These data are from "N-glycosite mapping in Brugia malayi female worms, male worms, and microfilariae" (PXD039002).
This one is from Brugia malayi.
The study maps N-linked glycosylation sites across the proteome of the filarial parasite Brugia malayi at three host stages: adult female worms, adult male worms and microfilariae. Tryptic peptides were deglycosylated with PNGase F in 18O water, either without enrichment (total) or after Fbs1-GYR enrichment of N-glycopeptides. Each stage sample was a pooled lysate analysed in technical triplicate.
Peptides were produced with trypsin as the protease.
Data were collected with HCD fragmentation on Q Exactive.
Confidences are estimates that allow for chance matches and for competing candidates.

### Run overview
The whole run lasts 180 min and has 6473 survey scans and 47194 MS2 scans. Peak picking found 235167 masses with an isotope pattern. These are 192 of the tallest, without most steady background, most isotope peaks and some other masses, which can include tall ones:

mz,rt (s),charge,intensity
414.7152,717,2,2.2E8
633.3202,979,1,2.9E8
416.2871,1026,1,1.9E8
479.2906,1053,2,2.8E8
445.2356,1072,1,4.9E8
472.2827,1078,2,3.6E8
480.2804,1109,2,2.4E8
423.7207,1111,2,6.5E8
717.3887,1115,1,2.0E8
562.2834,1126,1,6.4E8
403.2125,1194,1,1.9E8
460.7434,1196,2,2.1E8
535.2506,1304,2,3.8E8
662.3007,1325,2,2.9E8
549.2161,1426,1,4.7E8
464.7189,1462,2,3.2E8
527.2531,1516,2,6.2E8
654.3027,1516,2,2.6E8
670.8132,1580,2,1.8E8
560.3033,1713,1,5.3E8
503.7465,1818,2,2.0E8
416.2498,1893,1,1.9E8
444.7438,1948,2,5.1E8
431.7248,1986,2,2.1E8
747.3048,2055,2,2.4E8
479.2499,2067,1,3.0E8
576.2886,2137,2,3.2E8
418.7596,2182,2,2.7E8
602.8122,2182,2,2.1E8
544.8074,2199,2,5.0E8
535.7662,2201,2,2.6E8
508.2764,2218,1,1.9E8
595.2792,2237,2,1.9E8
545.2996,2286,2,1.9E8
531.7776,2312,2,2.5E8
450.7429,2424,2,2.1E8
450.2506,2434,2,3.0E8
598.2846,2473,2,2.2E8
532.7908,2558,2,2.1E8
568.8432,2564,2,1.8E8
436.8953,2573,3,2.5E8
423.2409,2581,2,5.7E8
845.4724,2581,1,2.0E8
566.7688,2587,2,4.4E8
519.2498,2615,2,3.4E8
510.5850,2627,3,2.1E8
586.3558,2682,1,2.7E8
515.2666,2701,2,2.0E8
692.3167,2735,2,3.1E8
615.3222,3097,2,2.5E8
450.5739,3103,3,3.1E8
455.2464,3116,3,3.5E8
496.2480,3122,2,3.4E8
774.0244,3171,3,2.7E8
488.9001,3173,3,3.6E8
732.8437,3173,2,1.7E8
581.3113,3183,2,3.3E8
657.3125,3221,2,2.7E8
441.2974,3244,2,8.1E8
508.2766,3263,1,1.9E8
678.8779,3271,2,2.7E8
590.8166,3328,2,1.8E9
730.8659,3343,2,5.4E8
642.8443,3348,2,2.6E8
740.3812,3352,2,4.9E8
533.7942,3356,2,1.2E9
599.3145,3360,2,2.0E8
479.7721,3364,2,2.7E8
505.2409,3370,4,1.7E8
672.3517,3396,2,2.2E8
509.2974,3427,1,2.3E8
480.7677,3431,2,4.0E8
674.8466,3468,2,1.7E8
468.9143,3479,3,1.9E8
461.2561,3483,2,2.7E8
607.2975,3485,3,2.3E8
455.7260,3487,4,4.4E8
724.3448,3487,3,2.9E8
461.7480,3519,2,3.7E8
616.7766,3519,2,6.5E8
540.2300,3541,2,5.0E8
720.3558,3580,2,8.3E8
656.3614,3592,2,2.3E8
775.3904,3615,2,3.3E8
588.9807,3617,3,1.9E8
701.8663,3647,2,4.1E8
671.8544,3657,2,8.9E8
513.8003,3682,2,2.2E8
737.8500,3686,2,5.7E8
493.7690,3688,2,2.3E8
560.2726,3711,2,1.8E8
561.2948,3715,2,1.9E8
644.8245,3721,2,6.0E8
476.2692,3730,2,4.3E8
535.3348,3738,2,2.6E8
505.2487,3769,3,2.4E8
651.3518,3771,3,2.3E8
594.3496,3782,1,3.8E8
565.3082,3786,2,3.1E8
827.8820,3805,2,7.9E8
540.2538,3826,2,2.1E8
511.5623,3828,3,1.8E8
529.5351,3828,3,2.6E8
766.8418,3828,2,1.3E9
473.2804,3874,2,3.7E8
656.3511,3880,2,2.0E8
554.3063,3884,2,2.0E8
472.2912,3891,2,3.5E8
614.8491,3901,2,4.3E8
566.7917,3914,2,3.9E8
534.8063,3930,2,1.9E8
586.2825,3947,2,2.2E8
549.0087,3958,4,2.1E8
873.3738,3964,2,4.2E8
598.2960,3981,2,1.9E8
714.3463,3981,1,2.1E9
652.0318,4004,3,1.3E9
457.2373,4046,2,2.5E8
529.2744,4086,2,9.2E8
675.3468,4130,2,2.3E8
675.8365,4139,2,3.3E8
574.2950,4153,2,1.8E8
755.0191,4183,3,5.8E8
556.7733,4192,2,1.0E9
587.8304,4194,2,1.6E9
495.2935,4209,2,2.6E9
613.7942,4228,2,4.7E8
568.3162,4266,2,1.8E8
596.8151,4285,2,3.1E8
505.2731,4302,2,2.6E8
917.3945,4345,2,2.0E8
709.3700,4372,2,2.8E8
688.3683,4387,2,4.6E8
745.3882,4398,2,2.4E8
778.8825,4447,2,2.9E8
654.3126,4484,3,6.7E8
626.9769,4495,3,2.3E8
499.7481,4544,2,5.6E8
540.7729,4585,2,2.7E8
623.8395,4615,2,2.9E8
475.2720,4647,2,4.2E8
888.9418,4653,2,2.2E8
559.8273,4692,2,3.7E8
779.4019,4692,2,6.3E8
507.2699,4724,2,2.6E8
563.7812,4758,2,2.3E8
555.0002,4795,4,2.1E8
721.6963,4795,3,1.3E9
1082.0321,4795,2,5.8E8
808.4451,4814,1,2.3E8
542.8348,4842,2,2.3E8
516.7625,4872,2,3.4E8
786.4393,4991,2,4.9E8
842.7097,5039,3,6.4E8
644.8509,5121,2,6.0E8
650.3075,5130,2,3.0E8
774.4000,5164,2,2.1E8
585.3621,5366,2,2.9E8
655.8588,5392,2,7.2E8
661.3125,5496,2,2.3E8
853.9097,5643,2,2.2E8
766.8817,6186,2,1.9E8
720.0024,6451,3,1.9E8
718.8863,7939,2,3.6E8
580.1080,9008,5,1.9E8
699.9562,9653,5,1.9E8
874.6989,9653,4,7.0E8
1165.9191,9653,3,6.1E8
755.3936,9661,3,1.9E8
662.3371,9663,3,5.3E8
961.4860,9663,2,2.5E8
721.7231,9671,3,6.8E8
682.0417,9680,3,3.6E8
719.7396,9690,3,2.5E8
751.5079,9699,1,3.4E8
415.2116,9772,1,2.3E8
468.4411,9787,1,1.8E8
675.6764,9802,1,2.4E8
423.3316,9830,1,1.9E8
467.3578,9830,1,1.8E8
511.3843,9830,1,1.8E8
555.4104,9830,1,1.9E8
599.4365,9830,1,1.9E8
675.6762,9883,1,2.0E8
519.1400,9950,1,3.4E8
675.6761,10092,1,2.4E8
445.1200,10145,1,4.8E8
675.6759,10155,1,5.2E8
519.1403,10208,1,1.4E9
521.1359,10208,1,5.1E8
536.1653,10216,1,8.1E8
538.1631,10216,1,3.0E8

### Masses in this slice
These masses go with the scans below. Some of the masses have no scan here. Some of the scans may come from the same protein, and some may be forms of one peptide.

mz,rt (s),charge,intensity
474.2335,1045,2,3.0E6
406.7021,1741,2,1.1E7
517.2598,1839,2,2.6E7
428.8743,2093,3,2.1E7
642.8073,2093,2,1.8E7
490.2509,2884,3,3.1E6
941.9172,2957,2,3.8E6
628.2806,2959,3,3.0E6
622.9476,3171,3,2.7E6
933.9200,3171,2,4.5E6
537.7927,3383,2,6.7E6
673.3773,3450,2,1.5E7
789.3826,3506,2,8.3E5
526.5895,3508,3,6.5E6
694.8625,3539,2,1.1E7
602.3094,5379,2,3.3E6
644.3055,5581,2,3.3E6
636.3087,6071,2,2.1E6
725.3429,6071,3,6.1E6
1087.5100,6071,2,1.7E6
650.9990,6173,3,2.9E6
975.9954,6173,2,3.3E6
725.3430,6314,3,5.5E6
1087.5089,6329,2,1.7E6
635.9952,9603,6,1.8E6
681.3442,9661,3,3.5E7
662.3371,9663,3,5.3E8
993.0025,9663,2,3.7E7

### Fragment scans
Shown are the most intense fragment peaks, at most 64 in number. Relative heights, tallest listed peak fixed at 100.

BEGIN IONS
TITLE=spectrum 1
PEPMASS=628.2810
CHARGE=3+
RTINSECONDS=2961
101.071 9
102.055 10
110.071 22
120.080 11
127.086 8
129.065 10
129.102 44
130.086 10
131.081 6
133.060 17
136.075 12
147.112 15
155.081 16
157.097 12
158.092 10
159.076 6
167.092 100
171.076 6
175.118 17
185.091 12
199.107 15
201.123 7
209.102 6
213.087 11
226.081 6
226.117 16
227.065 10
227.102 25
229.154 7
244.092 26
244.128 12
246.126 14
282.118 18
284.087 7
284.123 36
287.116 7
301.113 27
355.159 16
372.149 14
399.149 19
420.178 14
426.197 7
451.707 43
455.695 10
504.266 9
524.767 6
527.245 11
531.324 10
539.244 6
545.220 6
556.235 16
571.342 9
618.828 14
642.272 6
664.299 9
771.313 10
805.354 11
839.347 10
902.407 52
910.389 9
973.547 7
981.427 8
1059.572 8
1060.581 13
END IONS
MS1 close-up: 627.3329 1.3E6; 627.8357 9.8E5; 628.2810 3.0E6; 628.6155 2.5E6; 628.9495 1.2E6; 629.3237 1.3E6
Top candidate: DQGAP(+15.99)APEGAAPGEDKDEL
How sure: medium
Source protein: Endoplasmic reticulum chaperone BIP (Bm13661, A0A4E9F3R8), if the peptide is right
Labelled peaks:
902.407,y8
451.707,y8^2
284.123,internal PEG
301.113,b3
244.092,b2
399.149,internal PGED
355.159,internal APEG
226.117,internal APG
556.235,b6
372.149,b4
527.245,internal PGEDK
805.354,y7
102.055,imm. E
839.347,b9
227.065,b2-NH3
910.389,b10
664.299,y13^2
101.071,imm. Q
504.266,y4
981.427,b11
284.087,b3-NH3
426.197,internal PEGAA
226.081,b2-H2O
642.272,internal PGEDKD
539.244,internal P(+15.99)APEGA

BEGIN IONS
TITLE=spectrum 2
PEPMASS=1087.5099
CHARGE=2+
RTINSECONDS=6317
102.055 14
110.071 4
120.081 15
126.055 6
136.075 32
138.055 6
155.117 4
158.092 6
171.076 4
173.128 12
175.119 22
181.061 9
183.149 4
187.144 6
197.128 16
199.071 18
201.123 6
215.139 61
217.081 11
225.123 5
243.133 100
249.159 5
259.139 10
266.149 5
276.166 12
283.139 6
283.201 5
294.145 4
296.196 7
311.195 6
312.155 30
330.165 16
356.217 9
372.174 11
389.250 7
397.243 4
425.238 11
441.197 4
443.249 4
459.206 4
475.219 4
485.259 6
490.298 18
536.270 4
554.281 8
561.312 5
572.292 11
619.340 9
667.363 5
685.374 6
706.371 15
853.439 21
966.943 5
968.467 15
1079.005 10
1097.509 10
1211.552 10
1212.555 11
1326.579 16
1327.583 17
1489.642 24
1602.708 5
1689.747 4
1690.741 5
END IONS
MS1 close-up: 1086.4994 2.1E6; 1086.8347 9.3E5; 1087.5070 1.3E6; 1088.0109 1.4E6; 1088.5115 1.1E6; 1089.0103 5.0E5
Top candidate: LEIESLYDNEDFSETLTR
How sure: high
Source protein: Endoplasmic reticulum chaperone BIP (Bm13661, A0A4E9F3R8)
Labelled peaks:
243.133,b2
215.139,a2
136.075,imm. Y
312.155,internal IES-H2O
1489.642,y12
175.119,y1
853.439,y7
490.298,y4
199.071,internal ES-H2O
1327.583,y11 13C
330.165,internal IES
1326.579,y11
706.371,y6
968.467,y8
120.081,imm. F
102.055,imm. E
276.166,y2
173.128,internal SL-CO
1212.555,y10 13C
217.081,internal ES
572.292,b5
372.174,internal EIE
1211.552,y10
1097.509,y9
1079.005,precursor-NH3^2
259.139,y2-NH3
356.217,b3
619.340,y5
554.281,b5-H2O
389.250,y3
485.259,b4
201.123,internal SL
685.374,b6
158.092,y1-NH3
225.123,b2-H2O
667.363,b6-H2O
1690.741,y14 13C
1689.747,y14
443.249,internal IESL
459.206,internal EIES

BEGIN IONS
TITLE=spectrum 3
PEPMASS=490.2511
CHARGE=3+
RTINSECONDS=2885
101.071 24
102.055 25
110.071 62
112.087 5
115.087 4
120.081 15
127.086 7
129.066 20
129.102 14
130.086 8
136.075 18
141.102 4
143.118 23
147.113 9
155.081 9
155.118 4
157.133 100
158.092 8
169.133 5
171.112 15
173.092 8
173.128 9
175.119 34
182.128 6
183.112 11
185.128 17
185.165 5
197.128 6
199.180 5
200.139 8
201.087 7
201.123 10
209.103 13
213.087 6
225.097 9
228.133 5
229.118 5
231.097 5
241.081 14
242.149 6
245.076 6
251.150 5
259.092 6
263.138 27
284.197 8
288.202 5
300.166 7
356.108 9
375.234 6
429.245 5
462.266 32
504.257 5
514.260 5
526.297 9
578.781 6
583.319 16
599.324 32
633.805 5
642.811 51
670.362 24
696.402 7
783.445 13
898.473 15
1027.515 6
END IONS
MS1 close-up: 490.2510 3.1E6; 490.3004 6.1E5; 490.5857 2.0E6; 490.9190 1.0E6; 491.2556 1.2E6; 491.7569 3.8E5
Top candidate: AIGAEEDLAHSSIR
How sure: high
Source protein: cysteine desulfurase (Bm13868, A0A4E9FMK0)
Labelled peaks:
157.133,a2
110.071,imm. H
642.811,y12^2
175.119,y1
599.324,y5
462.266,y4
102.055,imm. E
670.362,y6
101.071,internal GA-CO
143.118,internal IG-CO
129.066,internal GA
185.128,b2
171.112,internal IG
898.473,y8
241.081,internal EE-H2O
209.103,internal AH
783.445,y7
183.112,internal SI-H2O
201.123,internal SI
173.128,internal SI-CO
225.097,internal HS
158.092,y1-NH3
173.092,internal AE-CO
300.166,y5^2
201.087,internal AE
242.149,b3
375.234,y3
245.076,internal ED
1027.515,y9
259.092,internal EE
578.781,y10^2
288.202,y2
231.097,internal EE-CO
229.118,internal DL
514.260,y9^2
112.087,imm. R-NH3
633.805,y12-H2O^2

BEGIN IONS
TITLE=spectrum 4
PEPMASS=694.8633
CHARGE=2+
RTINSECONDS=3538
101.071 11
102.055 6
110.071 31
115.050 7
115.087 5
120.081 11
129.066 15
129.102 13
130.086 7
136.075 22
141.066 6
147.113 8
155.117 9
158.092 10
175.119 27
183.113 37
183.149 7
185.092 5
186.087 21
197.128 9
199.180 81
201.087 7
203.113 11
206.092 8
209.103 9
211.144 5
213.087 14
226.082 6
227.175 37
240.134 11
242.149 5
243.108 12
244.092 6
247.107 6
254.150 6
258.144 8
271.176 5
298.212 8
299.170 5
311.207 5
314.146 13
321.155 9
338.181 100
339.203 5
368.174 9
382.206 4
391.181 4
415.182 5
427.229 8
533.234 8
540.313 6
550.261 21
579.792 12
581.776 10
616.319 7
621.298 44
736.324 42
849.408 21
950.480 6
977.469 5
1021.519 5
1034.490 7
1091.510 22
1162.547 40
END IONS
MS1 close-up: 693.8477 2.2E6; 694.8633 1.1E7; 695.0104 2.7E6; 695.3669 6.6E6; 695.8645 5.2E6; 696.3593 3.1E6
Top candidate: LIAGGQIDAPDYR
How sure: high
Source protein: Bm7560 (Bm7560, A0A0K0JSW5)
Labelled peaks:
338.181,y2
199.180,a2
621.298,y5
736.324,y6
1162.547,y11
227.175,b2
175.119,y1
136.075,imm. Y
1091.510,y10
550.261,y4
186.087,internal GQ
849.408,y7
129.066,internal AG
213.087,internal PD
314.146,internal AGGQ
243.108,internal GGQ
101.071,imm. Q
158.092,y1-NH3
581.776,y11^2
321.155,y2-NH3
298.212,b3
533.234,y4-NH3
115.050,internal GG
1034.490,y9
540.313,b6
977.469,y8
242.149,internal QI
185.092,internal PD-CO
299.170,internal GQI

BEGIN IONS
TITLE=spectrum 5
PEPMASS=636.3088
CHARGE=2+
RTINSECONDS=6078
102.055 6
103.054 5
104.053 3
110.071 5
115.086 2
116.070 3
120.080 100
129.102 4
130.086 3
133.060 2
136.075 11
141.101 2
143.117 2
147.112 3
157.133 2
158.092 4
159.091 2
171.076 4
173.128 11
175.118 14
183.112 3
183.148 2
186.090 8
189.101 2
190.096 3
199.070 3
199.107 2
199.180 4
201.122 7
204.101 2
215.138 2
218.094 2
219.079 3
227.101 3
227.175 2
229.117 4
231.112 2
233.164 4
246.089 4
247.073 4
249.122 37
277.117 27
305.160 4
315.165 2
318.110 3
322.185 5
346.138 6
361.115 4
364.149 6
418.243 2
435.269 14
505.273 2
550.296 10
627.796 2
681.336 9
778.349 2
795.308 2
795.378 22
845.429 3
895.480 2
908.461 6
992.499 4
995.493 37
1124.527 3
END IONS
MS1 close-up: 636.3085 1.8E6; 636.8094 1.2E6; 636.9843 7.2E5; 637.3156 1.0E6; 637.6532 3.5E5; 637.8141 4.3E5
Top candidate: FESLNMDLFR
How sure: high
Source protein: Endoplasmic reticulum chaperone BIP (Bm13661, A0A4E9F3R8)
Labelled peaks:
120.080,imm. F
249.122,a2
995.493,y8
277.117,b2
795.378,y6
175.118,y1
435.269,y3
173.128,internal SL-CO
550.296,y4
681.336,y5
201.122,internal SL
908.461,y7
364.149,b3
346.138,b3-H2O
102.055,imm. E
322.185,y2
158.092,y1-NH3
247.073,internal MD
361.115,internal NMD
305.160,y2-NH3
246.089,internal NM
229.117,internal DL
1124.527,y9
183.112,internal SL-H2O
219.079,internal MD-CO
104.053,imm. M
778.349,y6-NH3
315.165,internal SLN
627.796,precursor-NH3^2
218.094,internal NM-CO
418.243,y3-NH3

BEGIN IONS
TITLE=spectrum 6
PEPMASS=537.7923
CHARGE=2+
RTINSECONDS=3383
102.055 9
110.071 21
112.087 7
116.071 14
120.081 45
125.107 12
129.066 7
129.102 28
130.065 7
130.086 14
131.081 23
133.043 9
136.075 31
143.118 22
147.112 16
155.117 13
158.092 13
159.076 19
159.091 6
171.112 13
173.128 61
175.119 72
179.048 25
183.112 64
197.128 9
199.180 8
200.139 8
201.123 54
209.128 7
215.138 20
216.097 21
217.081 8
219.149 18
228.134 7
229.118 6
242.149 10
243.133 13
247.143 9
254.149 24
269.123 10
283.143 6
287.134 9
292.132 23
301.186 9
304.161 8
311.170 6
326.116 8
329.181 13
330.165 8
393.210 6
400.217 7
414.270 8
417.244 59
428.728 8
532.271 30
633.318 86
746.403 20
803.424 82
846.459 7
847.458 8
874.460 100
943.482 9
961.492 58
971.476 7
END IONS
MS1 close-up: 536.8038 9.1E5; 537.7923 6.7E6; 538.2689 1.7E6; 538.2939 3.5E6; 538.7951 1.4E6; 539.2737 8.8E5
Top candidate: LSAGLTDLER
How sure: high
Source protein: BMA-MTX-2 (Bm1_16470, A0A5S6PV46)
Labelled peaks:
874.460,y8
633.318,y5
803.424,y7
175.119,y1
183.112,b2-H2O
173.128,a2
417.244,y3
961.492,y9
201.123,b2
532.271,y4
254.149,b3-H2O
131.081,internal SA-CO
143.118,internal GL-CO
216.097,internal SAG
746.403,y6
215.138,internal LT
159.076,internal SA
158.092,y1-NH3
329.181,b4
243.133,internal LE
171.112,internal GL
242.149,internal AGL
943.482,y9-H2O
197.128,internal LT-H2O
301.186,a4
102.055,imm. E
287.134,y2-NH3
304.161,y2
330.165,internal LTD
428.728,y8-H2O^2
217.081,internal TD
129.066,internal AG
112.087,imm. R-NH3
400.217,y3-NH3
311.170,b4-H2O
229.118,internal DL
393.210,y7-H2O^2

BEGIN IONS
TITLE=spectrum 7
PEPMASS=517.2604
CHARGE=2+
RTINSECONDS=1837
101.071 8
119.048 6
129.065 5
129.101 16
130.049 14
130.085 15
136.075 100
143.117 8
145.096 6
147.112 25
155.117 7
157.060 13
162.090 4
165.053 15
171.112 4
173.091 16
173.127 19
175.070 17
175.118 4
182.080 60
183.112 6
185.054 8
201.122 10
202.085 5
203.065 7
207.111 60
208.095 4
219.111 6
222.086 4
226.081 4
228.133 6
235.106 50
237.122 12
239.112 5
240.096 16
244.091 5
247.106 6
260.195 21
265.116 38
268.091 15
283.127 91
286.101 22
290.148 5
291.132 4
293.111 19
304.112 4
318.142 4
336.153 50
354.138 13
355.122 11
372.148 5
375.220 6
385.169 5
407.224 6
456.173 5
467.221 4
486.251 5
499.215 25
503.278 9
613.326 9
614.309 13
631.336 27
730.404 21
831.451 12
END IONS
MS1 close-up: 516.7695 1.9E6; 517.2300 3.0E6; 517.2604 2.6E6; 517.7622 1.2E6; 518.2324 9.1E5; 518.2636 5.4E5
Top candidate: DSTVQQDIK
How sure: high
Source protein: Endoplasmic reticulum chaperone BIP (Bm13661, A0A4E9F3R8)
Labelled peaks:
631.336,y5
147.112,y1
286.101,b3-H2O
260.195,y2
730.404,y6
175.070,a2
129.101,y1-H2O
130.085,y1-NH3
614.309,y5-NH3
831.451,y7
503.278,y4
613.326,y5-H2O
185.054,b2-H2O
101.071,imm. Q
203.065,b2
407.224,y7-H2O^2
375.220,y3
385.169,b4-H2O
372.148,internal QQD
486.251,y4-NH3
304.112,b3

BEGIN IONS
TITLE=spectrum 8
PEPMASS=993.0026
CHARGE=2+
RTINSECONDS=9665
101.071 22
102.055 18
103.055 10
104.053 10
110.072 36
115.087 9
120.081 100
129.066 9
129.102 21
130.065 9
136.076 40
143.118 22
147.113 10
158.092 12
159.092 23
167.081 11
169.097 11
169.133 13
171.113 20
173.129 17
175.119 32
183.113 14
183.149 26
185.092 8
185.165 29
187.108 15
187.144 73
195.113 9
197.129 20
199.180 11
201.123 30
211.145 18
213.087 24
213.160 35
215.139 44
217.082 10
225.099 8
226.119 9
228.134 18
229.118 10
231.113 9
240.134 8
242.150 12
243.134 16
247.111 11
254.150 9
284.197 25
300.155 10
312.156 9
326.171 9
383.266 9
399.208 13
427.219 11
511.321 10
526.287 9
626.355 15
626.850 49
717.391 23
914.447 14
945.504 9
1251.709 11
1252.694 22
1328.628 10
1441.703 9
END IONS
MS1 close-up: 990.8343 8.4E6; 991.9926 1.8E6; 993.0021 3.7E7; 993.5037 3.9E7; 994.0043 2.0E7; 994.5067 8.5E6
Top candidate: TIETVLDDAISWLESHR
How sure: fairly high
Source protein: Endoplasmic reticulum chaperone BIP (Bm13661, A0A4E9F3R8)
Labelled peaks:
187.144,a2
215.139,b2
110.072,imm. H
175.119,y1
159.092,imm. W
197.129,b2-H2O
102.055,imm. E
914.447,y7
399.208,y3
158.092,y1-NH3
427.219,b4-H2O
1328.628,y11
300.155,internal DAI
1441.703,y12
326.171,b3-H2O
526.287,b5-H2O

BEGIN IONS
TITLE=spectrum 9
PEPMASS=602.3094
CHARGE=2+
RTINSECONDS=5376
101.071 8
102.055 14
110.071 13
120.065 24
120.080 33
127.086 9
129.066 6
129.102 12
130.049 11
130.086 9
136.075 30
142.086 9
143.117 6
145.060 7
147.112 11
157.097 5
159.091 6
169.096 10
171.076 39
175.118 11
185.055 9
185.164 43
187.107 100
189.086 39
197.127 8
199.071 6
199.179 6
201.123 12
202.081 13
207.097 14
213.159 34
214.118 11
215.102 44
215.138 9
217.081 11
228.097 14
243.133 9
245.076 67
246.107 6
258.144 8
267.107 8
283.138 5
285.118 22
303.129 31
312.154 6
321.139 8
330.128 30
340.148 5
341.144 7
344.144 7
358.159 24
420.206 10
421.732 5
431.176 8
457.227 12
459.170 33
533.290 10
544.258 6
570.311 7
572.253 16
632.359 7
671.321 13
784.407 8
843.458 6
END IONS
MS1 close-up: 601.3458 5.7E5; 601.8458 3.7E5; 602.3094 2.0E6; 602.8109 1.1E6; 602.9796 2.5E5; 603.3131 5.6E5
Top candidate: DVDEIVLVGGST
How sure: high
Source protein: Endoplasmic reticulum chaperone BIP (Bm13661, A0A4E9F3R8)
Labelled peaks:
187.107,a2
215.102,b2
189.086,y2-H2O
459.170,b4
303.129,y4-H2O
330.128,b3
358.159,internal DEI
120.065,y1
572.253,b5
207.097,y2
102.055,y1-H2O
671.321,b6
202.081,internal GGS
457.227,internal VDEI
214.118,internal VGG
420.206,y5
533.290,y6
321.139,y4
431.176,a4
784.407,b7
344.144,internal VDE
632.359,y7
544.258,a5
246.107,y3-H2O
340.148,internal DEI-H2O

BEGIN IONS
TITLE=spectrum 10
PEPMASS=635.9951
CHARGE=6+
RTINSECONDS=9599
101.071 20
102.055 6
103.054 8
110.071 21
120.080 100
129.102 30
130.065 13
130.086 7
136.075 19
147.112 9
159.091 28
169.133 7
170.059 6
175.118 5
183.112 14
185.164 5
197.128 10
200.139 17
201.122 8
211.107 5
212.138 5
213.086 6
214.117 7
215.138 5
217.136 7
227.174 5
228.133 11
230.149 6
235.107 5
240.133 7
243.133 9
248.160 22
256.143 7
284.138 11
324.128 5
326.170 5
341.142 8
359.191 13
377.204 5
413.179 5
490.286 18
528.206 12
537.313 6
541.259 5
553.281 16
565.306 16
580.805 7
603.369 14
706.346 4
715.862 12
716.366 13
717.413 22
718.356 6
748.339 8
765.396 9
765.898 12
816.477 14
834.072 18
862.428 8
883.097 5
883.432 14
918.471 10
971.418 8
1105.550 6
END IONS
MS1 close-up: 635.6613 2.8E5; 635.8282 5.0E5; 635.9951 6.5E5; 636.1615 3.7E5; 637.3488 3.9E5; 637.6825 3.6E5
Top candidate: none found

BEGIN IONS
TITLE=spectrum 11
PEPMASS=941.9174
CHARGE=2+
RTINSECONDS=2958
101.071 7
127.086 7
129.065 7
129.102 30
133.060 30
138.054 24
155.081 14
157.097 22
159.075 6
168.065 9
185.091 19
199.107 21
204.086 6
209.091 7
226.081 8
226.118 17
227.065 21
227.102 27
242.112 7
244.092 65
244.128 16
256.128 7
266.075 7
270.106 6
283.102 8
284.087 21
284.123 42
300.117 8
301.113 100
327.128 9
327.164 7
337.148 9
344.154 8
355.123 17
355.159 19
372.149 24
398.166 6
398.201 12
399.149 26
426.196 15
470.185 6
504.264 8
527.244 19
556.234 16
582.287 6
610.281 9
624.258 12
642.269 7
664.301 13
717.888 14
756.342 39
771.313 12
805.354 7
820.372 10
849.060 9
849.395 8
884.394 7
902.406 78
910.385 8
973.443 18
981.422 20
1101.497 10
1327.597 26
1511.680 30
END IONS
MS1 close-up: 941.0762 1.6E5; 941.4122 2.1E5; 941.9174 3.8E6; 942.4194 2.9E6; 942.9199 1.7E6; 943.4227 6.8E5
Top candidate: DQGAP(+15.99)APEGAAPGEDKDEL
How sure: medium
Source protein: Endoplasmic reticulum chaperone BIP (Bm13661, A0A4E9F3R8), if the peptide is right
Labelled peaks:
301.113,b3
902.406,y8
244.092,b2
284.123,internal PEG
756.342,y15^2
1511.680,y15
227.102,internal PE
399.149,internal PGED
1327.597,y13
372.149,b4
157.097,internal AP(+15.99)-CO
284.087,b3-NH3
227.065,b2-NH3
199.107,internal PE-CO
981.422,b11
527.244,internal PGEDK
355.159,internal APEG
185.091,internal AP(+15.99)
973.443,y9
226.118,internal APG
355.123,b4-NH3
556.234,b6
244.128,internal DK
426.196,internal PEGAA
155.081,internal PG
664.301,y13^2
820.372,y17^2
1101.497,y11
283.102,b3-H2O
344.154,a4
226.081,b2-H2O
504.264,y4
910.385,b10
256.128,internal AP(+15.99)A
129.065,internal GA
127.086,internal PG-CO
101.071,imm. Q
242.112,internal GAP(+15.99)
642.269,internal PGEDKD
209.091,internal PE-H2O
805.354,y7
884.394,y18^2

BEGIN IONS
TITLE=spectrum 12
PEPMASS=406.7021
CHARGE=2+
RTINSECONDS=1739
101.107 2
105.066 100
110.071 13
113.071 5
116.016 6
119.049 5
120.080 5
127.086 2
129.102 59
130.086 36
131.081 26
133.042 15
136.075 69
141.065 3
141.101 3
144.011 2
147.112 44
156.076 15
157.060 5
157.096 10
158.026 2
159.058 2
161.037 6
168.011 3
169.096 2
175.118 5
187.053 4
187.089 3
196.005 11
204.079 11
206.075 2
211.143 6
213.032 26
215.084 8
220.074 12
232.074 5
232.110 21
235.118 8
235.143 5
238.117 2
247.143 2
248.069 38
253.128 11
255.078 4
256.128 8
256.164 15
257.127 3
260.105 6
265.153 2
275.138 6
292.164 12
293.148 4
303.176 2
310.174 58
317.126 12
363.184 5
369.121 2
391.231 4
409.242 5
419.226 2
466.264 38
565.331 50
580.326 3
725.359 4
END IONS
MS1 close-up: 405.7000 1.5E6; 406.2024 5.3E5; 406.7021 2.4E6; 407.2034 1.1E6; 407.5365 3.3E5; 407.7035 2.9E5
Top candidate: SC(+57.02)VGVYK
How sure: high
Source protein: Endoplasmic reticulum chaperone BIP (Bm13661, A0A4E9F3R8)
Labelled peaks:
136.075,imm. Y
129.102,y1-H2O
310.174,y2
565.331,y5
147.112,y1
248.069,b2
466.264,y4
130.086,y1-NH3
232.110,internal C(+57.02)V-CO
256.164,internal VGV
133.042,imm. C(cam)
292.164,y2-H2O
220.074,a2
317.126,internal C(+57.02)VG
157.096,internal VG
260.105,internal C(+57.02)V
409.242,y3
363.184,y6^2
293.148,y2-NH3
391.231,y3-H2O
725.359,y6
101.107,imm. K
419.226,internal VGVY

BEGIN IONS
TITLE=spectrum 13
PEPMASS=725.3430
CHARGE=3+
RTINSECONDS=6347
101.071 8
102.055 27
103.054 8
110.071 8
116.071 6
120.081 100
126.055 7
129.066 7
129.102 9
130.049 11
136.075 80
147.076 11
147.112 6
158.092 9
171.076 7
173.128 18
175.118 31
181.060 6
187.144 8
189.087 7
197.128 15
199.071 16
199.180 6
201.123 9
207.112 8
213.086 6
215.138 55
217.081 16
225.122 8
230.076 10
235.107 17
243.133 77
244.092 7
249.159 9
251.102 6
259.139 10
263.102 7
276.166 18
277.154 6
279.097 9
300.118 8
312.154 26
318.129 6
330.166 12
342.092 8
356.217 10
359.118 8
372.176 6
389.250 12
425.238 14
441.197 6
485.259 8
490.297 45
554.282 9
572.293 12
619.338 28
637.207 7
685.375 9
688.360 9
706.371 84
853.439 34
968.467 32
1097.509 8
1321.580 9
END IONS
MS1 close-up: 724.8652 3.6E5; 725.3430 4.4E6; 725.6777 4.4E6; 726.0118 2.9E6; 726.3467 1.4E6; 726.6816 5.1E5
The same neutral mass as scan 2, in a different charge state. The peaks in common include scan 2's y2, y3, y4, y5, y6, y7, y8 and y9.
Top candidate: LEIESLYDNEDFSETLTR
How sure: high
Source protein: Endoplasmic reticulum chaperone BIP (Bm13661, A0A4E9F3R8)
Labelled peaks:
120.081,imm. F
706.371,y6
136.075,imm. Y
243.133,b2
215.138,a2
490.297,y4
853.439,y7
968.467,y8
175.118,y1
619.338,y5
102.055,imm. E
312.154,internal IES-H2O
173.128,internal SL-CO
276.166,y2
235.107,internal FS
217.081,internal ES
199.071,internal ES-H2O
330.166,internal IES
389.250,y3
572.293,b5
230.076,internal DN
356.217,b3
259.139,y2-NH3
1321.580,b11
158.092,y1-NH3
688.360,y6-H2O
279.097,internal YD
554.282,b5-H2O
685.375,b6
201.123,internal SL
249.159,internal LY-CO
485.259,b4
207.112,internal FS-CO
359.118,internal DNE
300.118,internal SET-H2O
1097.509,y9
225.122,b2-H2O
189.087,internal ES-CO
263.102,internal DF
244.092,internal NE
318.129,internal SET
372.176,internal EIE
251.102,internal YD-CO
277.154,internal LY

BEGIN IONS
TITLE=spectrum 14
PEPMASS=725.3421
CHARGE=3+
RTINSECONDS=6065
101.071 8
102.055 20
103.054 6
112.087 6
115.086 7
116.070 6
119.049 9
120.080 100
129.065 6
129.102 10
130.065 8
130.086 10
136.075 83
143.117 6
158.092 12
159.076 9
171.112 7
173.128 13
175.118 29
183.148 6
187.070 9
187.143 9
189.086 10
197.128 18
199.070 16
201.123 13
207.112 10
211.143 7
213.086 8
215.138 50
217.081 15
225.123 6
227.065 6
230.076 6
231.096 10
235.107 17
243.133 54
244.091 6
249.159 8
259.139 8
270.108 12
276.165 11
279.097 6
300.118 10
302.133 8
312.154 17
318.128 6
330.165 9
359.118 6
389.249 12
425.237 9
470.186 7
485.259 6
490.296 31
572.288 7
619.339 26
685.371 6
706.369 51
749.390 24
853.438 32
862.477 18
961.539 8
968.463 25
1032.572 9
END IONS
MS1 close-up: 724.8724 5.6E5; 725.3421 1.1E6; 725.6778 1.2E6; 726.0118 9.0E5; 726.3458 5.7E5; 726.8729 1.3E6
The same neutral mass as scan 2, in a different charge state, but 4 min earlier. Shared peaks include that scan's y1, y2, y3, y4, y5, y6, y7 and y8.
Top candidate: LEIESLYDNEDFSETLTR
How sure: high
Source protein: Endoplasmic reticulum chaperone BIP (Bm13661, A0A4E9F3R8)
Labelled peaks:
120.080,imm. F
136.075,imm. Y
243.133,b2
706.369,y6
215.138,a2
853.438,y7
490.296,y4
175.118,y1
619.339,y5
968.463,y8
102.055,imm. E
235.107,internal FS
312.154,internal IES-H2O
199.070,internal ES-H2O
217.081,internal ES
173.128,internal SL-CO
201.123,internal SL
158.092,y1-NH3
389.249,y3
276.165,y2
207.112,internal FS-CO
189.086,internal ES-CO
231.096,internal ET
300.118,internal SET-H2O
330.165,internal IES
213.086,internal ET-H2O
259.139,y2-NH3
572.288,b5
112.087,imm. R-NH3
230.076,internal DN
279.097,internal YD
485.259,b4
318.128,internal SET
244.091,internal NE
359.118,internal DNE
685.371,b6
225.123,b2-H2O
Probably co-isolated: DATEAVLGQFLER (2+), giving b2 187.070, y6 749.390, y7 862.477, y8 961.539, y9 1032.572

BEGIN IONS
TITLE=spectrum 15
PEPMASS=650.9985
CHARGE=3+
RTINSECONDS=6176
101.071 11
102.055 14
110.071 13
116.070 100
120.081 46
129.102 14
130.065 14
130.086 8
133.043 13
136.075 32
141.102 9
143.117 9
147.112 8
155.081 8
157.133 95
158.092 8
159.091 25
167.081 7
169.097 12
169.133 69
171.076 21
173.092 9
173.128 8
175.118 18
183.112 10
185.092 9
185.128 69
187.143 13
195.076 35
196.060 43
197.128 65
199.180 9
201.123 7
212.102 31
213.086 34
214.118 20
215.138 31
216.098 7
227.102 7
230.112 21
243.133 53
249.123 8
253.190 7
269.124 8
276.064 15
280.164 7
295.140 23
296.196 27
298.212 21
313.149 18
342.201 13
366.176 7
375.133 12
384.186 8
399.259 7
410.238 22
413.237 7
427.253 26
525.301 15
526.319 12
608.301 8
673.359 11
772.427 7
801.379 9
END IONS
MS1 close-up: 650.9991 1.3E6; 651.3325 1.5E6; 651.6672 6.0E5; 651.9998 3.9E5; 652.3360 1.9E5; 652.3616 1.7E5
Top candidate: AILEVC(+57.02)DPNTALEPVVNP
How sure: fairly high
Source protein: Bm7560 (Bm7560, A0A0K0JSW5)
Labelled peaks:
116.070,y1
157.133,a2
185.128,b2
213.086,y2-NH3
212.102,y2-H2O
296.196,internal PVV
427.253,b4
295.140,internal PNT-H2O
410.238,y4-H2O
298.212,b3
230.112,y2
313.149,internal PNT
525.301,y5
102.055,imm. E
133.043,imm. C(cam)
342.201,internal LEV
375.133,internal VC(+57.02)D
526.319,b5
801.379,b7
384.186,internal PNTA
399.259,a4

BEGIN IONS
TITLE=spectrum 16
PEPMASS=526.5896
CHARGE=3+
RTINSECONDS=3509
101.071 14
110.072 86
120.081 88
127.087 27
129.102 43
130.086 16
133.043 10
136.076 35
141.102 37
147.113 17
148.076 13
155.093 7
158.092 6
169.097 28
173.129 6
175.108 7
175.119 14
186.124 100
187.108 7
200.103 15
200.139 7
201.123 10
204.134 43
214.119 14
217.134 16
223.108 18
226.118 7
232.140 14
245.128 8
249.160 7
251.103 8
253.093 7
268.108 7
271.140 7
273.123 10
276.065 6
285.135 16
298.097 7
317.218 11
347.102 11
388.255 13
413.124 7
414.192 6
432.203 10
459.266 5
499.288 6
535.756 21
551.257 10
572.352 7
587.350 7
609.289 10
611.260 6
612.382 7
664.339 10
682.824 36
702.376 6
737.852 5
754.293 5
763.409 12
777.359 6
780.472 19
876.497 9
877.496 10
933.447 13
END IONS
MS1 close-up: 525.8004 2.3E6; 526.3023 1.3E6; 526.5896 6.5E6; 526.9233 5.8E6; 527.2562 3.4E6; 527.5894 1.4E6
Top candidate: NVFFHC(+57.02)DAAQAIGK
How sure: high
Source protein: cysteine desulfurase (Bm13868, A0A4E9FMK0)
Labelled peaks:
186.124,a2
120.081,imm. F
110.072,imm. H
204.134,y2
129.102,y1-H2O
682.824,y12^2
535.756,y10^2
147.113,y1
130.086,y1-NH3
285.135,internal FH
200.103,internal AQ
101.071,imm. Q
214.119,b2
388.255,y4
933.447,y9
317.218,y3
347.102,internal C(+57.02)DA
432.203,internal FFH
609.289,y11^2
133.043,imm. C(cam)
413.124,internal HC(+57.02)D
271.140,internal AAQ
298.097,internal HC(+57.02)
587.350,y6
187.108,y2-NH3
499.288,y5-NH3
276.065,internal C(+57.02)D

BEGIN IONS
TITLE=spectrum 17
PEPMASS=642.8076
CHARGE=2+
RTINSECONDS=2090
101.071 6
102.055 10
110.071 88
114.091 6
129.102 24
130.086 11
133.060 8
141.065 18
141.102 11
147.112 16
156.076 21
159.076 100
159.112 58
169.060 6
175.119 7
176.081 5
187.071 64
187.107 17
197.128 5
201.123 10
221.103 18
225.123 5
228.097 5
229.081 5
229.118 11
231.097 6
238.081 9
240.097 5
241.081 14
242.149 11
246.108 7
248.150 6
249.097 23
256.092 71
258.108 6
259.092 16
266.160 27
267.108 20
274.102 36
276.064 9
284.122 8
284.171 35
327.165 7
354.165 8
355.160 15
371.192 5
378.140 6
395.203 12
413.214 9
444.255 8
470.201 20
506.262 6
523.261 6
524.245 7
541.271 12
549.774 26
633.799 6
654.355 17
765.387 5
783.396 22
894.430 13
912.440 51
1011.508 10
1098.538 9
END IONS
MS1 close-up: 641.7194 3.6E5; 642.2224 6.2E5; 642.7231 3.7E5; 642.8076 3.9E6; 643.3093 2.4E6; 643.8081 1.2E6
Top candidate: DASVEELQEHK
How sure: high
Source protein: Endoplasmic reticulum chaperone BIP (Bm13661, A0A4E9F3R8)
Labelled peaks:
159.076,a2
110.071,imm. H
256.092,b3-H2O
187.071,b2
159.112,internal SV-CO
912.440,y7
274.102,b3
284.171,y2
266.160,y2-H2O
549.774,y9^2
129.102,y1-H2O
249.097,internal EH-H2O
783.396,y6
267.108,internal EH
187.107,internal SV
654.355,y5
259.092,internal EE
147.112,y1
355.160,b4-H2O
241.081,internal EE-H2O
894.430,y7-H2O
395.203,y3-H2O
541.271,y4
229.118,internal VE
242.149,internal LQ
130.086,y1-NH3
1011.508,y8
201.123,internal VE-CO
102.055,imm. E
413.214,y3
1098.538,y9
246.108,a3
524.245,y4-NH3
633.799,precursor-H2O^2
506.262,y8^2
231.097,internal EE-CO
169.060,b2-H2O
101.071,imm. Q
258.108,internal QE
523.261,y4-H2O
371.192,internal ELQ
240.097,internal QE-H2O
765.387,y6-H2O

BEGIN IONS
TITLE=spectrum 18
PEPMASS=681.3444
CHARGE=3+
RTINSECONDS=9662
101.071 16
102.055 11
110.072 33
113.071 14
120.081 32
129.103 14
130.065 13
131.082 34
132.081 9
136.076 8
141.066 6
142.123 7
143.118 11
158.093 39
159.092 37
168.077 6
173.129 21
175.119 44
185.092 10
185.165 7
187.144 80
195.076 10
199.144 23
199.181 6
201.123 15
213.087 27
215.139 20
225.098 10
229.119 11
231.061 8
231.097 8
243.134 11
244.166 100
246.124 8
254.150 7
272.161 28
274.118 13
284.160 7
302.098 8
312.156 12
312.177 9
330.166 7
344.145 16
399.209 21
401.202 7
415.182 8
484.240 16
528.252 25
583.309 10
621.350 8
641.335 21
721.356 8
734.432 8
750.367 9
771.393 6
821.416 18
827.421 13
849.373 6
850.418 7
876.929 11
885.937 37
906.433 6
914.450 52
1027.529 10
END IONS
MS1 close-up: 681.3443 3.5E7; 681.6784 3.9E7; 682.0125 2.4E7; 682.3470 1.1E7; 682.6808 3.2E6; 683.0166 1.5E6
Compared with scan 8, the neutral mass is about 57.02 Da heavier. Shared peaks include scan 8's y1, y3 and y7. Moved by the same mass: that scan's b2 to 272.161.
Top candidate: (+57.02)-TIETVLDDAISWLESHR
How sure: medium
Source protein: Endoplasmic reticulum chaperone BIP (Bm13661, A0A4E9F3R8), if the peptide is right
Labelled peaks:
244.166,a2
914.450,y7
175.119,y1
158.093,y1-NH3
159.092,imm. W
885.937,y15^2
131.082,a1
110.072,imm. H
272.161,b2
213.087,internal ET-H2O
528.252,y4
173.129,internal TV-CO
399.209,y3
641.335,y5
215.139,internal IE-CO
821.416,y14^2
484.240,b4-H2O
344.145,internal LDD
201.123,internal TV
827.421,y6
274.118,internal SW
312.156,internal ETV-H2O
229.119,internal LD
102.055,imm. E
876.929,y15-H2O^2
243.134,internal IE
225.098,internal SH
1027.529,y8
583.309,b5-H2O
312.177,y2
231.097,internal ET
246.124,internal SW-CO
415.182,internal LDDA
231.061,internal DD
721.356,y12^2
302.098,internal DDA
330.166,internal ETV
254.150,b2-H2O
401.202,b3

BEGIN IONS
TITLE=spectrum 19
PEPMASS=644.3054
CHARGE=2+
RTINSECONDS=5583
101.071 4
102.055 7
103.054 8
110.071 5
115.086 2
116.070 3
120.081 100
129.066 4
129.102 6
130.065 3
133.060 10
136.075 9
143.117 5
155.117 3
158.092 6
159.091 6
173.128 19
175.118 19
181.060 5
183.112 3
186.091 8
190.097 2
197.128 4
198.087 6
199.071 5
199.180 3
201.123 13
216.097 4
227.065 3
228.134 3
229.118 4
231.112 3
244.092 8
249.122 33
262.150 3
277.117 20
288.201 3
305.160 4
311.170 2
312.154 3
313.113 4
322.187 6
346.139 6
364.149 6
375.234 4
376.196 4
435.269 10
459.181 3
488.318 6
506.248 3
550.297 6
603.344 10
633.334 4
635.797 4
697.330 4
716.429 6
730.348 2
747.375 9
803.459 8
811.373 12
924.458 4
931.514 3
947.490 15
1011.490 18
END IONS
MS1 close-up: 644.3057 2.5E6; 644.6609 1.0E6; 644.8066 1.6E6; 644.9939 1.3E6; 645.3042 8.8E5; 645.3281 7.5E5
Compared with scan 5, the neutral mass is about 15.99 Da heavier. Recurring here: that scan's b2, b3, y1, y2, y3 and y4. Shifted by that mass: scan 5's y5 to 697.330, y6 to 811.373, y7 to 924.458, y8 to 1011.490.
Top candidate: FESLNM(+15.99)DLFR
How sure: high
Source protein: Endoplasmic reticulum chaperone BIP (Bm13661, A0A4E9F3R8)
Labelled peaks:
120.081,imm. F
249.122,a2
277.117,b2
173.128,internal SL-CO
175.118,y1
1011.490,y8
947.490,y8-CH4SO
201.123,internal SL
811.373,y6
435.269,y3
747.375,y6-CH4SO
102.055,imm. E
364.149,b3
550.297,y4
158.092,y1-NH3
322.187,y2
346.139,b3-H2O
697.330,y5
924.458,y7
229.118,internal DL
633.334,y5-CH4SO
305.160,y2-NH3
183.112,internal SL-H2O
228.134,internal LN
506.248,y8^2

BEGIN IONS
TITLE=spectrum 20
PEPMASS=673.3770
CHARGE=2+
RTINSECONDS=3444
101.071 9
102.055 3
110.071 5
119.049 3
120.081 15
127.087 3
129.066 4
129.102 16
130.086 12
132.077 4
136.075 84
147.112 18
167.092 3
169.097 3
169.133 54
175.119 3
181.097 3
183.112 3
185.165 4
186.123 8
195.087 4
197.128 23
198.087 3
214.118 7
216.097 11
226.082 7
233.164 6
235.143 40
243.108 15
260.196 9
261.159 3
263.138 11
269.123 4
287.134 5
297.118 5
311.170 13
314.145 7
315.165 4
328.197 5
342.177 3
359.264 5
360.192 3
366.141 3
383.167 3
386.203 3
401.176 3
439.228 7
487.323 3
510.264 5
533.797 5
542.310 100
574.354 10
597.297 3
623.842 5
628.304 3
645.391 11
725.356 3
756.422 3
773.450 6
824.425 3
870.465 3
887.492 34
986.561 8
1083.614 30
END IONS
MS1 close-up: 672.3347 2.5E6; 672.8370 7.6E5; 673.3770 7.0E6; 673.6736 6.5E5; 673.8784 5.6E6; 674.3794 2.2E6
Top candidate: VYPVNQASQVLK
How sure: high
Source protein: Bm7560 (Bm7560, A0A0K0JSW5)
Labelled peaks:
542.310,y10^2
136.075,imm. Y
169.133,internal PV-CO
235.143,a2
887.492,y8
1083.614,y10
197.128,internal PV
147.112,y1
129.102,y1-H2O
243.108,internal NQ
311.170,internal PVN
130.086,y1-NH3
216.097,internal SQ
263.138,b2
645.391,y6
574.354,y5
260.196,y2
101.071,imm. Q
986.561,y9
186.123,internal VN-CO
314.145,internal NQA
439.228,internal PVNQ
214.118,internal VN
773.450,y7
287.134,internal QAS
623.842,y11^2
533.797,y10-NH3^2
510.264,internal PVNQA
359.264,y3
269.123,internal QAS-H2O
315.165,internal SQV
386.203,internal ASQV
198.087,internal SQ-H2O
360.192,b3
597.297,internal PVNQAS
756.422,y7-NH3
870.465,y8-NH3
342.177,b3-H2O
401.176,internal NQAS
487.323,y4

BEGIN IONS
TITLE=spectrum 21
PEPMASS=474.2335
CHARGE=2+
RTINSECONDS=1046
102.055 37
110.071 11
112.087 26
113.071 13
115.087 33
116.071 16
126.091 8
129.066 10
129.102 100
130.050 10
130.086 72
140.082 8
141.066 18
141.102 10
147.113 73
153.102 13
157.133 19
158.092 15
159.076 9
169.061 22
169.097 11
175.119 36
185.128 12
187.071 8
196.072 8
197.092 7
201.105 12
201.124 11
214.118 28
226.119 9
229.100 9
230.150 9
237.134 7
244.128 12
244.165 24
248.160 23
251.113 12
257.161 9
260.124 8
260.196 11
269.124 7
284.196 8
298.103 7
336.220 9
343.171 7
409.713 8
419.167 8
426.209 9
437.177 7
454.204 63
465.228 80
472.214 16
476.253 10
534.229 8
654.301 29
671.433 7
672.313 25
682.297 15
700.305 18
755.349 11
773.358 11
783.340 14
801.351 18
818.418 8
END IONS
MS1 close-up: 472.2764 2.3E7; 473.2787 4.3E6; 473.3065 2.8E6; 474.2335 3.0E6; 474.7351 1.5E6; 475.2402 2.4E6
Top candidate: EGERPMTK
How sure: high
Source protein: Endoplasmic reticulum chaperone BIP (Bm13661, A0A4E9F3R8)
Labelled peaks:
129.102,y1-H2O
465.228,precursor-H2O^2
147.113,y1
130.086,y1-NH3
454.204,b4-H2O
102.055,a1
112.087,imm. R-NH3
672.313,a6
248.160,y2
169.061,b2-H2O
700.305,b6
801.351,b7
472.214,b4
682.297,b6-H2O
783.340,b7-H2O
201.105,internal PM-CO
773.358,a7
476.253,y4
159.076,a2
229.100,internal PM
230.150,y2-H2O
187.071,b2
818.418,y7
409.713,y7^2
298.103,b3-H2O
343.171,internal GER

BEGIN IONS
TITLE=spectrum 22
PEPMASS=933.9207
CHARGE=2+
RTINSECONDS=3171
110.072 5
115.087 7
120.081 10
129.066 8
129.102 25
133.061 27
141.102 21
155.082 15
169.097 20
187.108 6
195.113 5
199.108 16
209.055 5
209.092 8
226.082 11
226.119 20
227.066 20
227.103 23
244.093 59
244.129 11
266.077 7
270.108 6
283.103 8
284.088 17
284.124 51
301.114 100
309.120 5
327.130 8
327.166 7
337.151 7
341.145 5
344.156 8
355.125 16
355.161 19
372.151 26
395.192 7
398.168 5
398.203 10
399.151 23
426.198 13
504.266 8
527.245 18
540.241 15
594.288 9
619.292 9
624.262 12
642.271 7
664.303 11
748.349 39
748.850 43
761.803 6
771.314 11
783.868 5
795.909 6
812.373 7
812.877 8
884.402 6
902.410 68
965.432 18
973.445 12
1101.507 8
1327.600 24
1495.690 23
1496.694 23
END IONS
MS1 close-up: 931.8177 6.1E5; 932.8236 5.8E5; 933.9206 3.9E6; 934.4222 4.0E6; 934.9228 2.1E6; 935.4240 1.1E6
Top candidate: DQGAPAPEGAAPGEDKDEL
How sure: high
Source protein: Endoplasmic reticulum chaperone BIP (Bm13661, A0A4E9F3R8)
Labelled peaks:
301.114,b3
902.410,y8
244.093,b2
284.124,internal PEG
372.151,b4
1327.600,y13
227.103,internal PE
1496.694,y15 13C
399.151,internal PGED
1495.690,y15
141.102,internal AP-CO
169.097,internal AP
227.066,b2-NH3
226.119,internal GAP
355.161,internal APEG
527.245,internal PGEDK
965.432,b11
284.088,b3-NH3
355.125,b4-NH3
199.108,internal PE-CO
540.241,b6
155.082,internal PG
426.198,internal PEGAA
973.445,y9
664.303,y13^2
226.082,b2-H2O
244.129,internal DK
619.292,y5
129.066,internal GA
344.156,a4
209.092,internal PE-H2O
283.103,b3-H2O
1101.507,y11
504.266,y4
812.877,y17^2 13C
395.192,internal PAPE
642.271,internal PGEDKD
812.373,y17^2
884.402,y8-H2O
783.868,y16^2

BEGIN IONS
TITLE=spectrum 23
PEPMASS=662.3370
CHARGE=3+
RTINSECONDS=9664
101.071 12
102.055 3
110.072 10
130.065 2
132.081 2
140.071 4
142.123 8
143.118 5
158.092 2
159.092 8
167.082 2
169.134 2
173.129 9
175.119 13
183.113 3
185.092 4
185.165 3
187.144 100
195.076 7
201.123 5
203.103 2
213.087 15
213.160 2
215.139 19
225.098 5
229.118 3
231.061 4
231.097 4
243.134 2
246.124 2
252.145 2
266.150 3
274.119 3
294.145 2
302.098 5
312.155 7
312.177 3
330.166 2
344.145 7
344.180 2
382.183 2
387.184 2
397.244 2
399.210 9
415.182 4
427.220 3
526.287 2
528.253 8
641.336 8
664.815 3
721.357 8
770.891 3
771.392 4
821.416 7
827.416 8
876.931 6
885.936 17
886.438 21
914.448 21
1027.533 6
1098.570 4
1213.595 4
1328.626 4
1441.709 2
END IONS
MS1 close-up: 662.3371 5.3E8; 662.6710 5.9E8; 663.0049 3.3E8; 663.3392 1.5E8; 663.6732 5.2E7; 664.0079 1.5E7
Same neutral mass as scan 8, in a different charge state and at about the same time. The peaks in common include scan 8's b2, y1, y3, y7, y11 and y12.
Top candidate: TIETVLDDAISWLESHR
How sure: high
Source protein: Endoplasmic reticulum chaperone BIP (Bm13661, A0A4E9F3R8)
Labelled peaks:
187.144,a2
886.438,y15^2 13C
914.448,y7
215.139,b2
885.936,y15^2
213.087,internal ET-H2O
175.119,y1
110.072,imm. H
173.129,internal TV-CO
399.210,y3
827.416,y6
641.336,y5
528.253,y4
159.092,imm. W
721.357,y12^2
312.155,internal ETV-H2O
344.145,internal LDD
821.416,y14^2
1027.533,y8
876.931,y15-H2O^2
201.123,internal TV
302.098,internal DDA
225.098,internal SH
231.097,internal ET
1328.626,y11
771.392,y13^2 13C
231.061,internal DD
1098.570,y9
415.182,internal LDDA
1213.595,y10
274.119,internal SW
664.815,y11^2
185.165,internal VL-CO
229.118,internal LD
770.891,y13^2
312.177,y2
183.113,internal TV-H2O
102.055,imm. E
427.220,b4-H2O
213.160,internal VL
243.134,internal IE
330.166,internal ETV
203.103,internal ET-CO
246.124,internal SW-CO
344.180,b3
158.092,y1-NH3
1441.709,y12
387.184,internal DAIS
526.287,b5-H2O
382.183,y3-NH3

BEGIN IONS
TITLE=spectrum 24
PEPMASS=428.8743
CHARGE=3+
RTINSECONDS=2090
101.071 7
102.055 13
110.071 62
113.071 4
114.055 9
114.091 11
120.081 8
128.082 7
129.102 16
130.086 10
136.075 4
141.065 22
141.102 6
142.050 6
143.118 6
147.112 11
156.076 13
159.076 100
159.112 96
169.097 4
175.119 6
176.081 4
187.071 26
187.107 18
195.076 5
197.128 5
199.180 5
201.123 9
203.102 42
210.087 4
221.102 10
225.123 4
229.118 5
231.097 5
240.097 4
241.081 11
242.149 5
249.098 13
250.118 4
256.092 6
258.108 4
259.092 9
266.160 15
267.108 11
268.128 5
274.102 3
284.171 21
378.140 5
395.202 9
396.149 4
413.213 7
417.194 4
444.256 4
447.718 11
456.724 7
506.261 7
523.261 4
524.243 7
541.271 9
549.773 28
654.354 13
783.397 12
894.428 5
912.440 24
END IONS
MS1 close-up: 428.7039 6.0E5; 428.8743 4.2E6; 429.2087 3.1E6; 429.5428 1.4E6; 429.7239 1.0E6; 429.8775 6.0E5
The same neutral mass as scan 17, at another charge and at about the same time. The peaks in common include that scan's y2, y3, y4, y5, y6, y7, y8^2 and y9^2.
Top candidate: DASVEELQEHK
How sure: high
Source protein: Endoplasmic reticulum chaperone BIP (Bm13661, A0A4E9F3R8)
Labelled peaks:
159.076,a2
159.112,internal SV-CO
110.071,imm. H
549.773,y9^2
187.071,b2
912.440,y7
284.171,y2
187.107,internal SV
129.102,y1-H2O
266.160,y2-H2O
249.098,internal EH-H2O
102.055,imm. E
654.354,y5
783.397,y6
447.718,y7-H2O^2
267.108,internal EH
241.081,internal EE-H2O
147.112,y1
130.086,y1-NH3
395.202,y3-H2O
201.123,internal VE-CO
259.092,internal EE
541.271,y4
506.261,y8^2
413.213,y3
524.243,y4-NH3
101.071,imm. Q
456.724,y7^2
256.092,b3-H2O
229.118,internal VE
231.097,internal EE-CO
894.428,y7-H2O
242.149,internal LQ
523.261,y4-H2O
169.097,internal SV-H2O
240.097,internal QE-H2O
258.108,internal QE
274.102,b3

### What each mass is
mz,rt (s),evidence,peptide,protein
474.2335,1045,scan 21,EGERPMTK,Endoplasmic reticulum chaperone BIP (A0A4E9F3R8)
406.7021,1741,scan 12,SC(+57.02)VGVYK,Endoplasmic reticulum chaperone BIP (A0A4E9F3R8)
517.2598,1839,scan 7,DSTVQQDIK,Endoplasmic reticulum chaperone BIP (A0A4E9F3R8)
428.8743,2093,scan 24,DASVEELQEHK,Endoplasmic reticulum chaperone BIP (A0A4E9F3R8)
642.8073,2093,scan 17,DASVEELQEHK,Endoplasmic reticulum chaperone BIP (A0A4E9F3R8)
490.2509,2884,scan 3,AIGAEEDLAHSSIR,cysteine desulfurase (A0A4E9FMK0)
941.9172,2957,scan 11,DQGAP(+15.99)APEGAAPGEDKDEL (uncertain),"Endoplasmic reticulum chaperone BIP (A0A4E9F3R8), if the peptide is right"
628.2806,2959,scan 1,DQGAP(+15.99)APEGAAPGEDKDEL (uncertain),"Endoplasmic reticulum chaperone BIP (A0A4E9F3R8), if the peptide is right"
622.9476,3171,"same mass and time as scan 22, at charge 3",DQGAPAPEGAAPGEDKDEL,Endoplasmic reticulum chaperone BIP (A0A4E9F3R8)
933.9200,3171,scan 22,DQGAPAPEGAAPGEDKDEL,Endoplasmic reticulum chaperone BIP (A0A4E9F3R8)
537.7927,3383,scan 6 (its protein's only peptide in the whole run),LSAGLTDLER,BMA-MTX-2 (A0A5S6PV46) (rests on one peptide)
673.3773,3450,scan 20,VYPVNQASQVLK,Bm7560 (A0A0K0JSW5)
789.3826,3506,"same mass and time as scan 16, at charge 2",NVFFHC(+57.02)DAAQAIGK,cysteine desulfurase (A0A4E9FMK0)
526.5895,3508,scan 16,NVFFHC(+57.02)DAAQAIGK,cysteine desulfurase (A0A4E9FMK0)
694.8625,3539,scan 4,LIAGGQIDAPDYR,Bm7560 (A0A0K0JSW5)
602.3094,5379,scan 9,DVDEIVLVGGST,Endoplasmic reticulum chaperone BIP (A0A4E9F3R8)
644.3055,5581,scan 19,FESLNM(+15.99)DLFR,Endoplasmic reticulum chaperone BIP (A0A4E9F3R8)
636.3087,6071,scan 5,FESLNMDLFR,Endoplasmic reticulum chaperone BIP (A0A4E9F3R8)
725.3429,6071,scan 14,LEIESLYDNEDFSETLTR,Endoplasmic reticulum chaperone BIP (A0A4E9F3R8)
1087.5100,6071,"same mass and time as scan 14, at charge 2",LEIESLYDNEDFSETLTR,Endoplasmic reticulum chaperone BIP (A0A4E9F3R8)
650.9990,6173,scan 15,AILEVC(+57.02)DPNTALEPVVNP,Bm7560 (A0A0K0JSW5)
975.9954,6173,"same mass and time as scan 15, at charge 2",AILEVC(+57.02)DPNTALEPVVNP,Bm7560 (A0A0K0JSW5)
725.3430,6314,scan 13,LEIESLYDNEDFSETLTR,Endoplasmic reticulum chaperone BIP (A0A4E9F3R8)
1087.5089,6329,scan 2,LEIESLYDNEDFSETLTR,Endoplasmic reticulum chaperone BIP (A0A4E9F3R8)
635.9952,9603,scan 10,unknown,-
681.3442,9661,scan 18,(+57.02)-TIETVLDDAISWLESHR (uncertain),"Endoplasmic reticulum chaperone BIP (A0A4E9F3R8), if the peptide is right"
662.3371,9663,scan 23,TIETVLDDAISWLESHR,Endoplasmic reticulum chaperone BIP (A0A4E9F3R8)
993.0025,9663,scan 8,TIETVLDDAISWLESHR,Endoplasmic reticulum chaperone BIP (A0A4E9F3R8)

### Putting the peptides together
- Scans 2, 5, 7, 8, 9, 12, 13, 14, 17, 19, 21, 22, 23 and 24: 9 peptides of Endoplasmic reticulum chaperone BIP (Bm13661, A0A4E9F3R8). These scans cover residues 54-60, 120-128, 321-338, 341-350, 369-380, 481-488, 607-634 and 651-669 of its 669 residues. Scans 1, 11 and 18 may belong here too.
- Scans 3 and 16: 2 peptides of cysteine desulfurase (Bm13868, A0A4E9FMK0). These scans cover residues 216-229 and 384-397 of its 447 residues.
- Scans 4, 15 and 20: 3 peptides of Bm7560 (Bm7560, A0A0K0JSW5). These scans cover residues 312-336 and 347-364 of its 364 residues.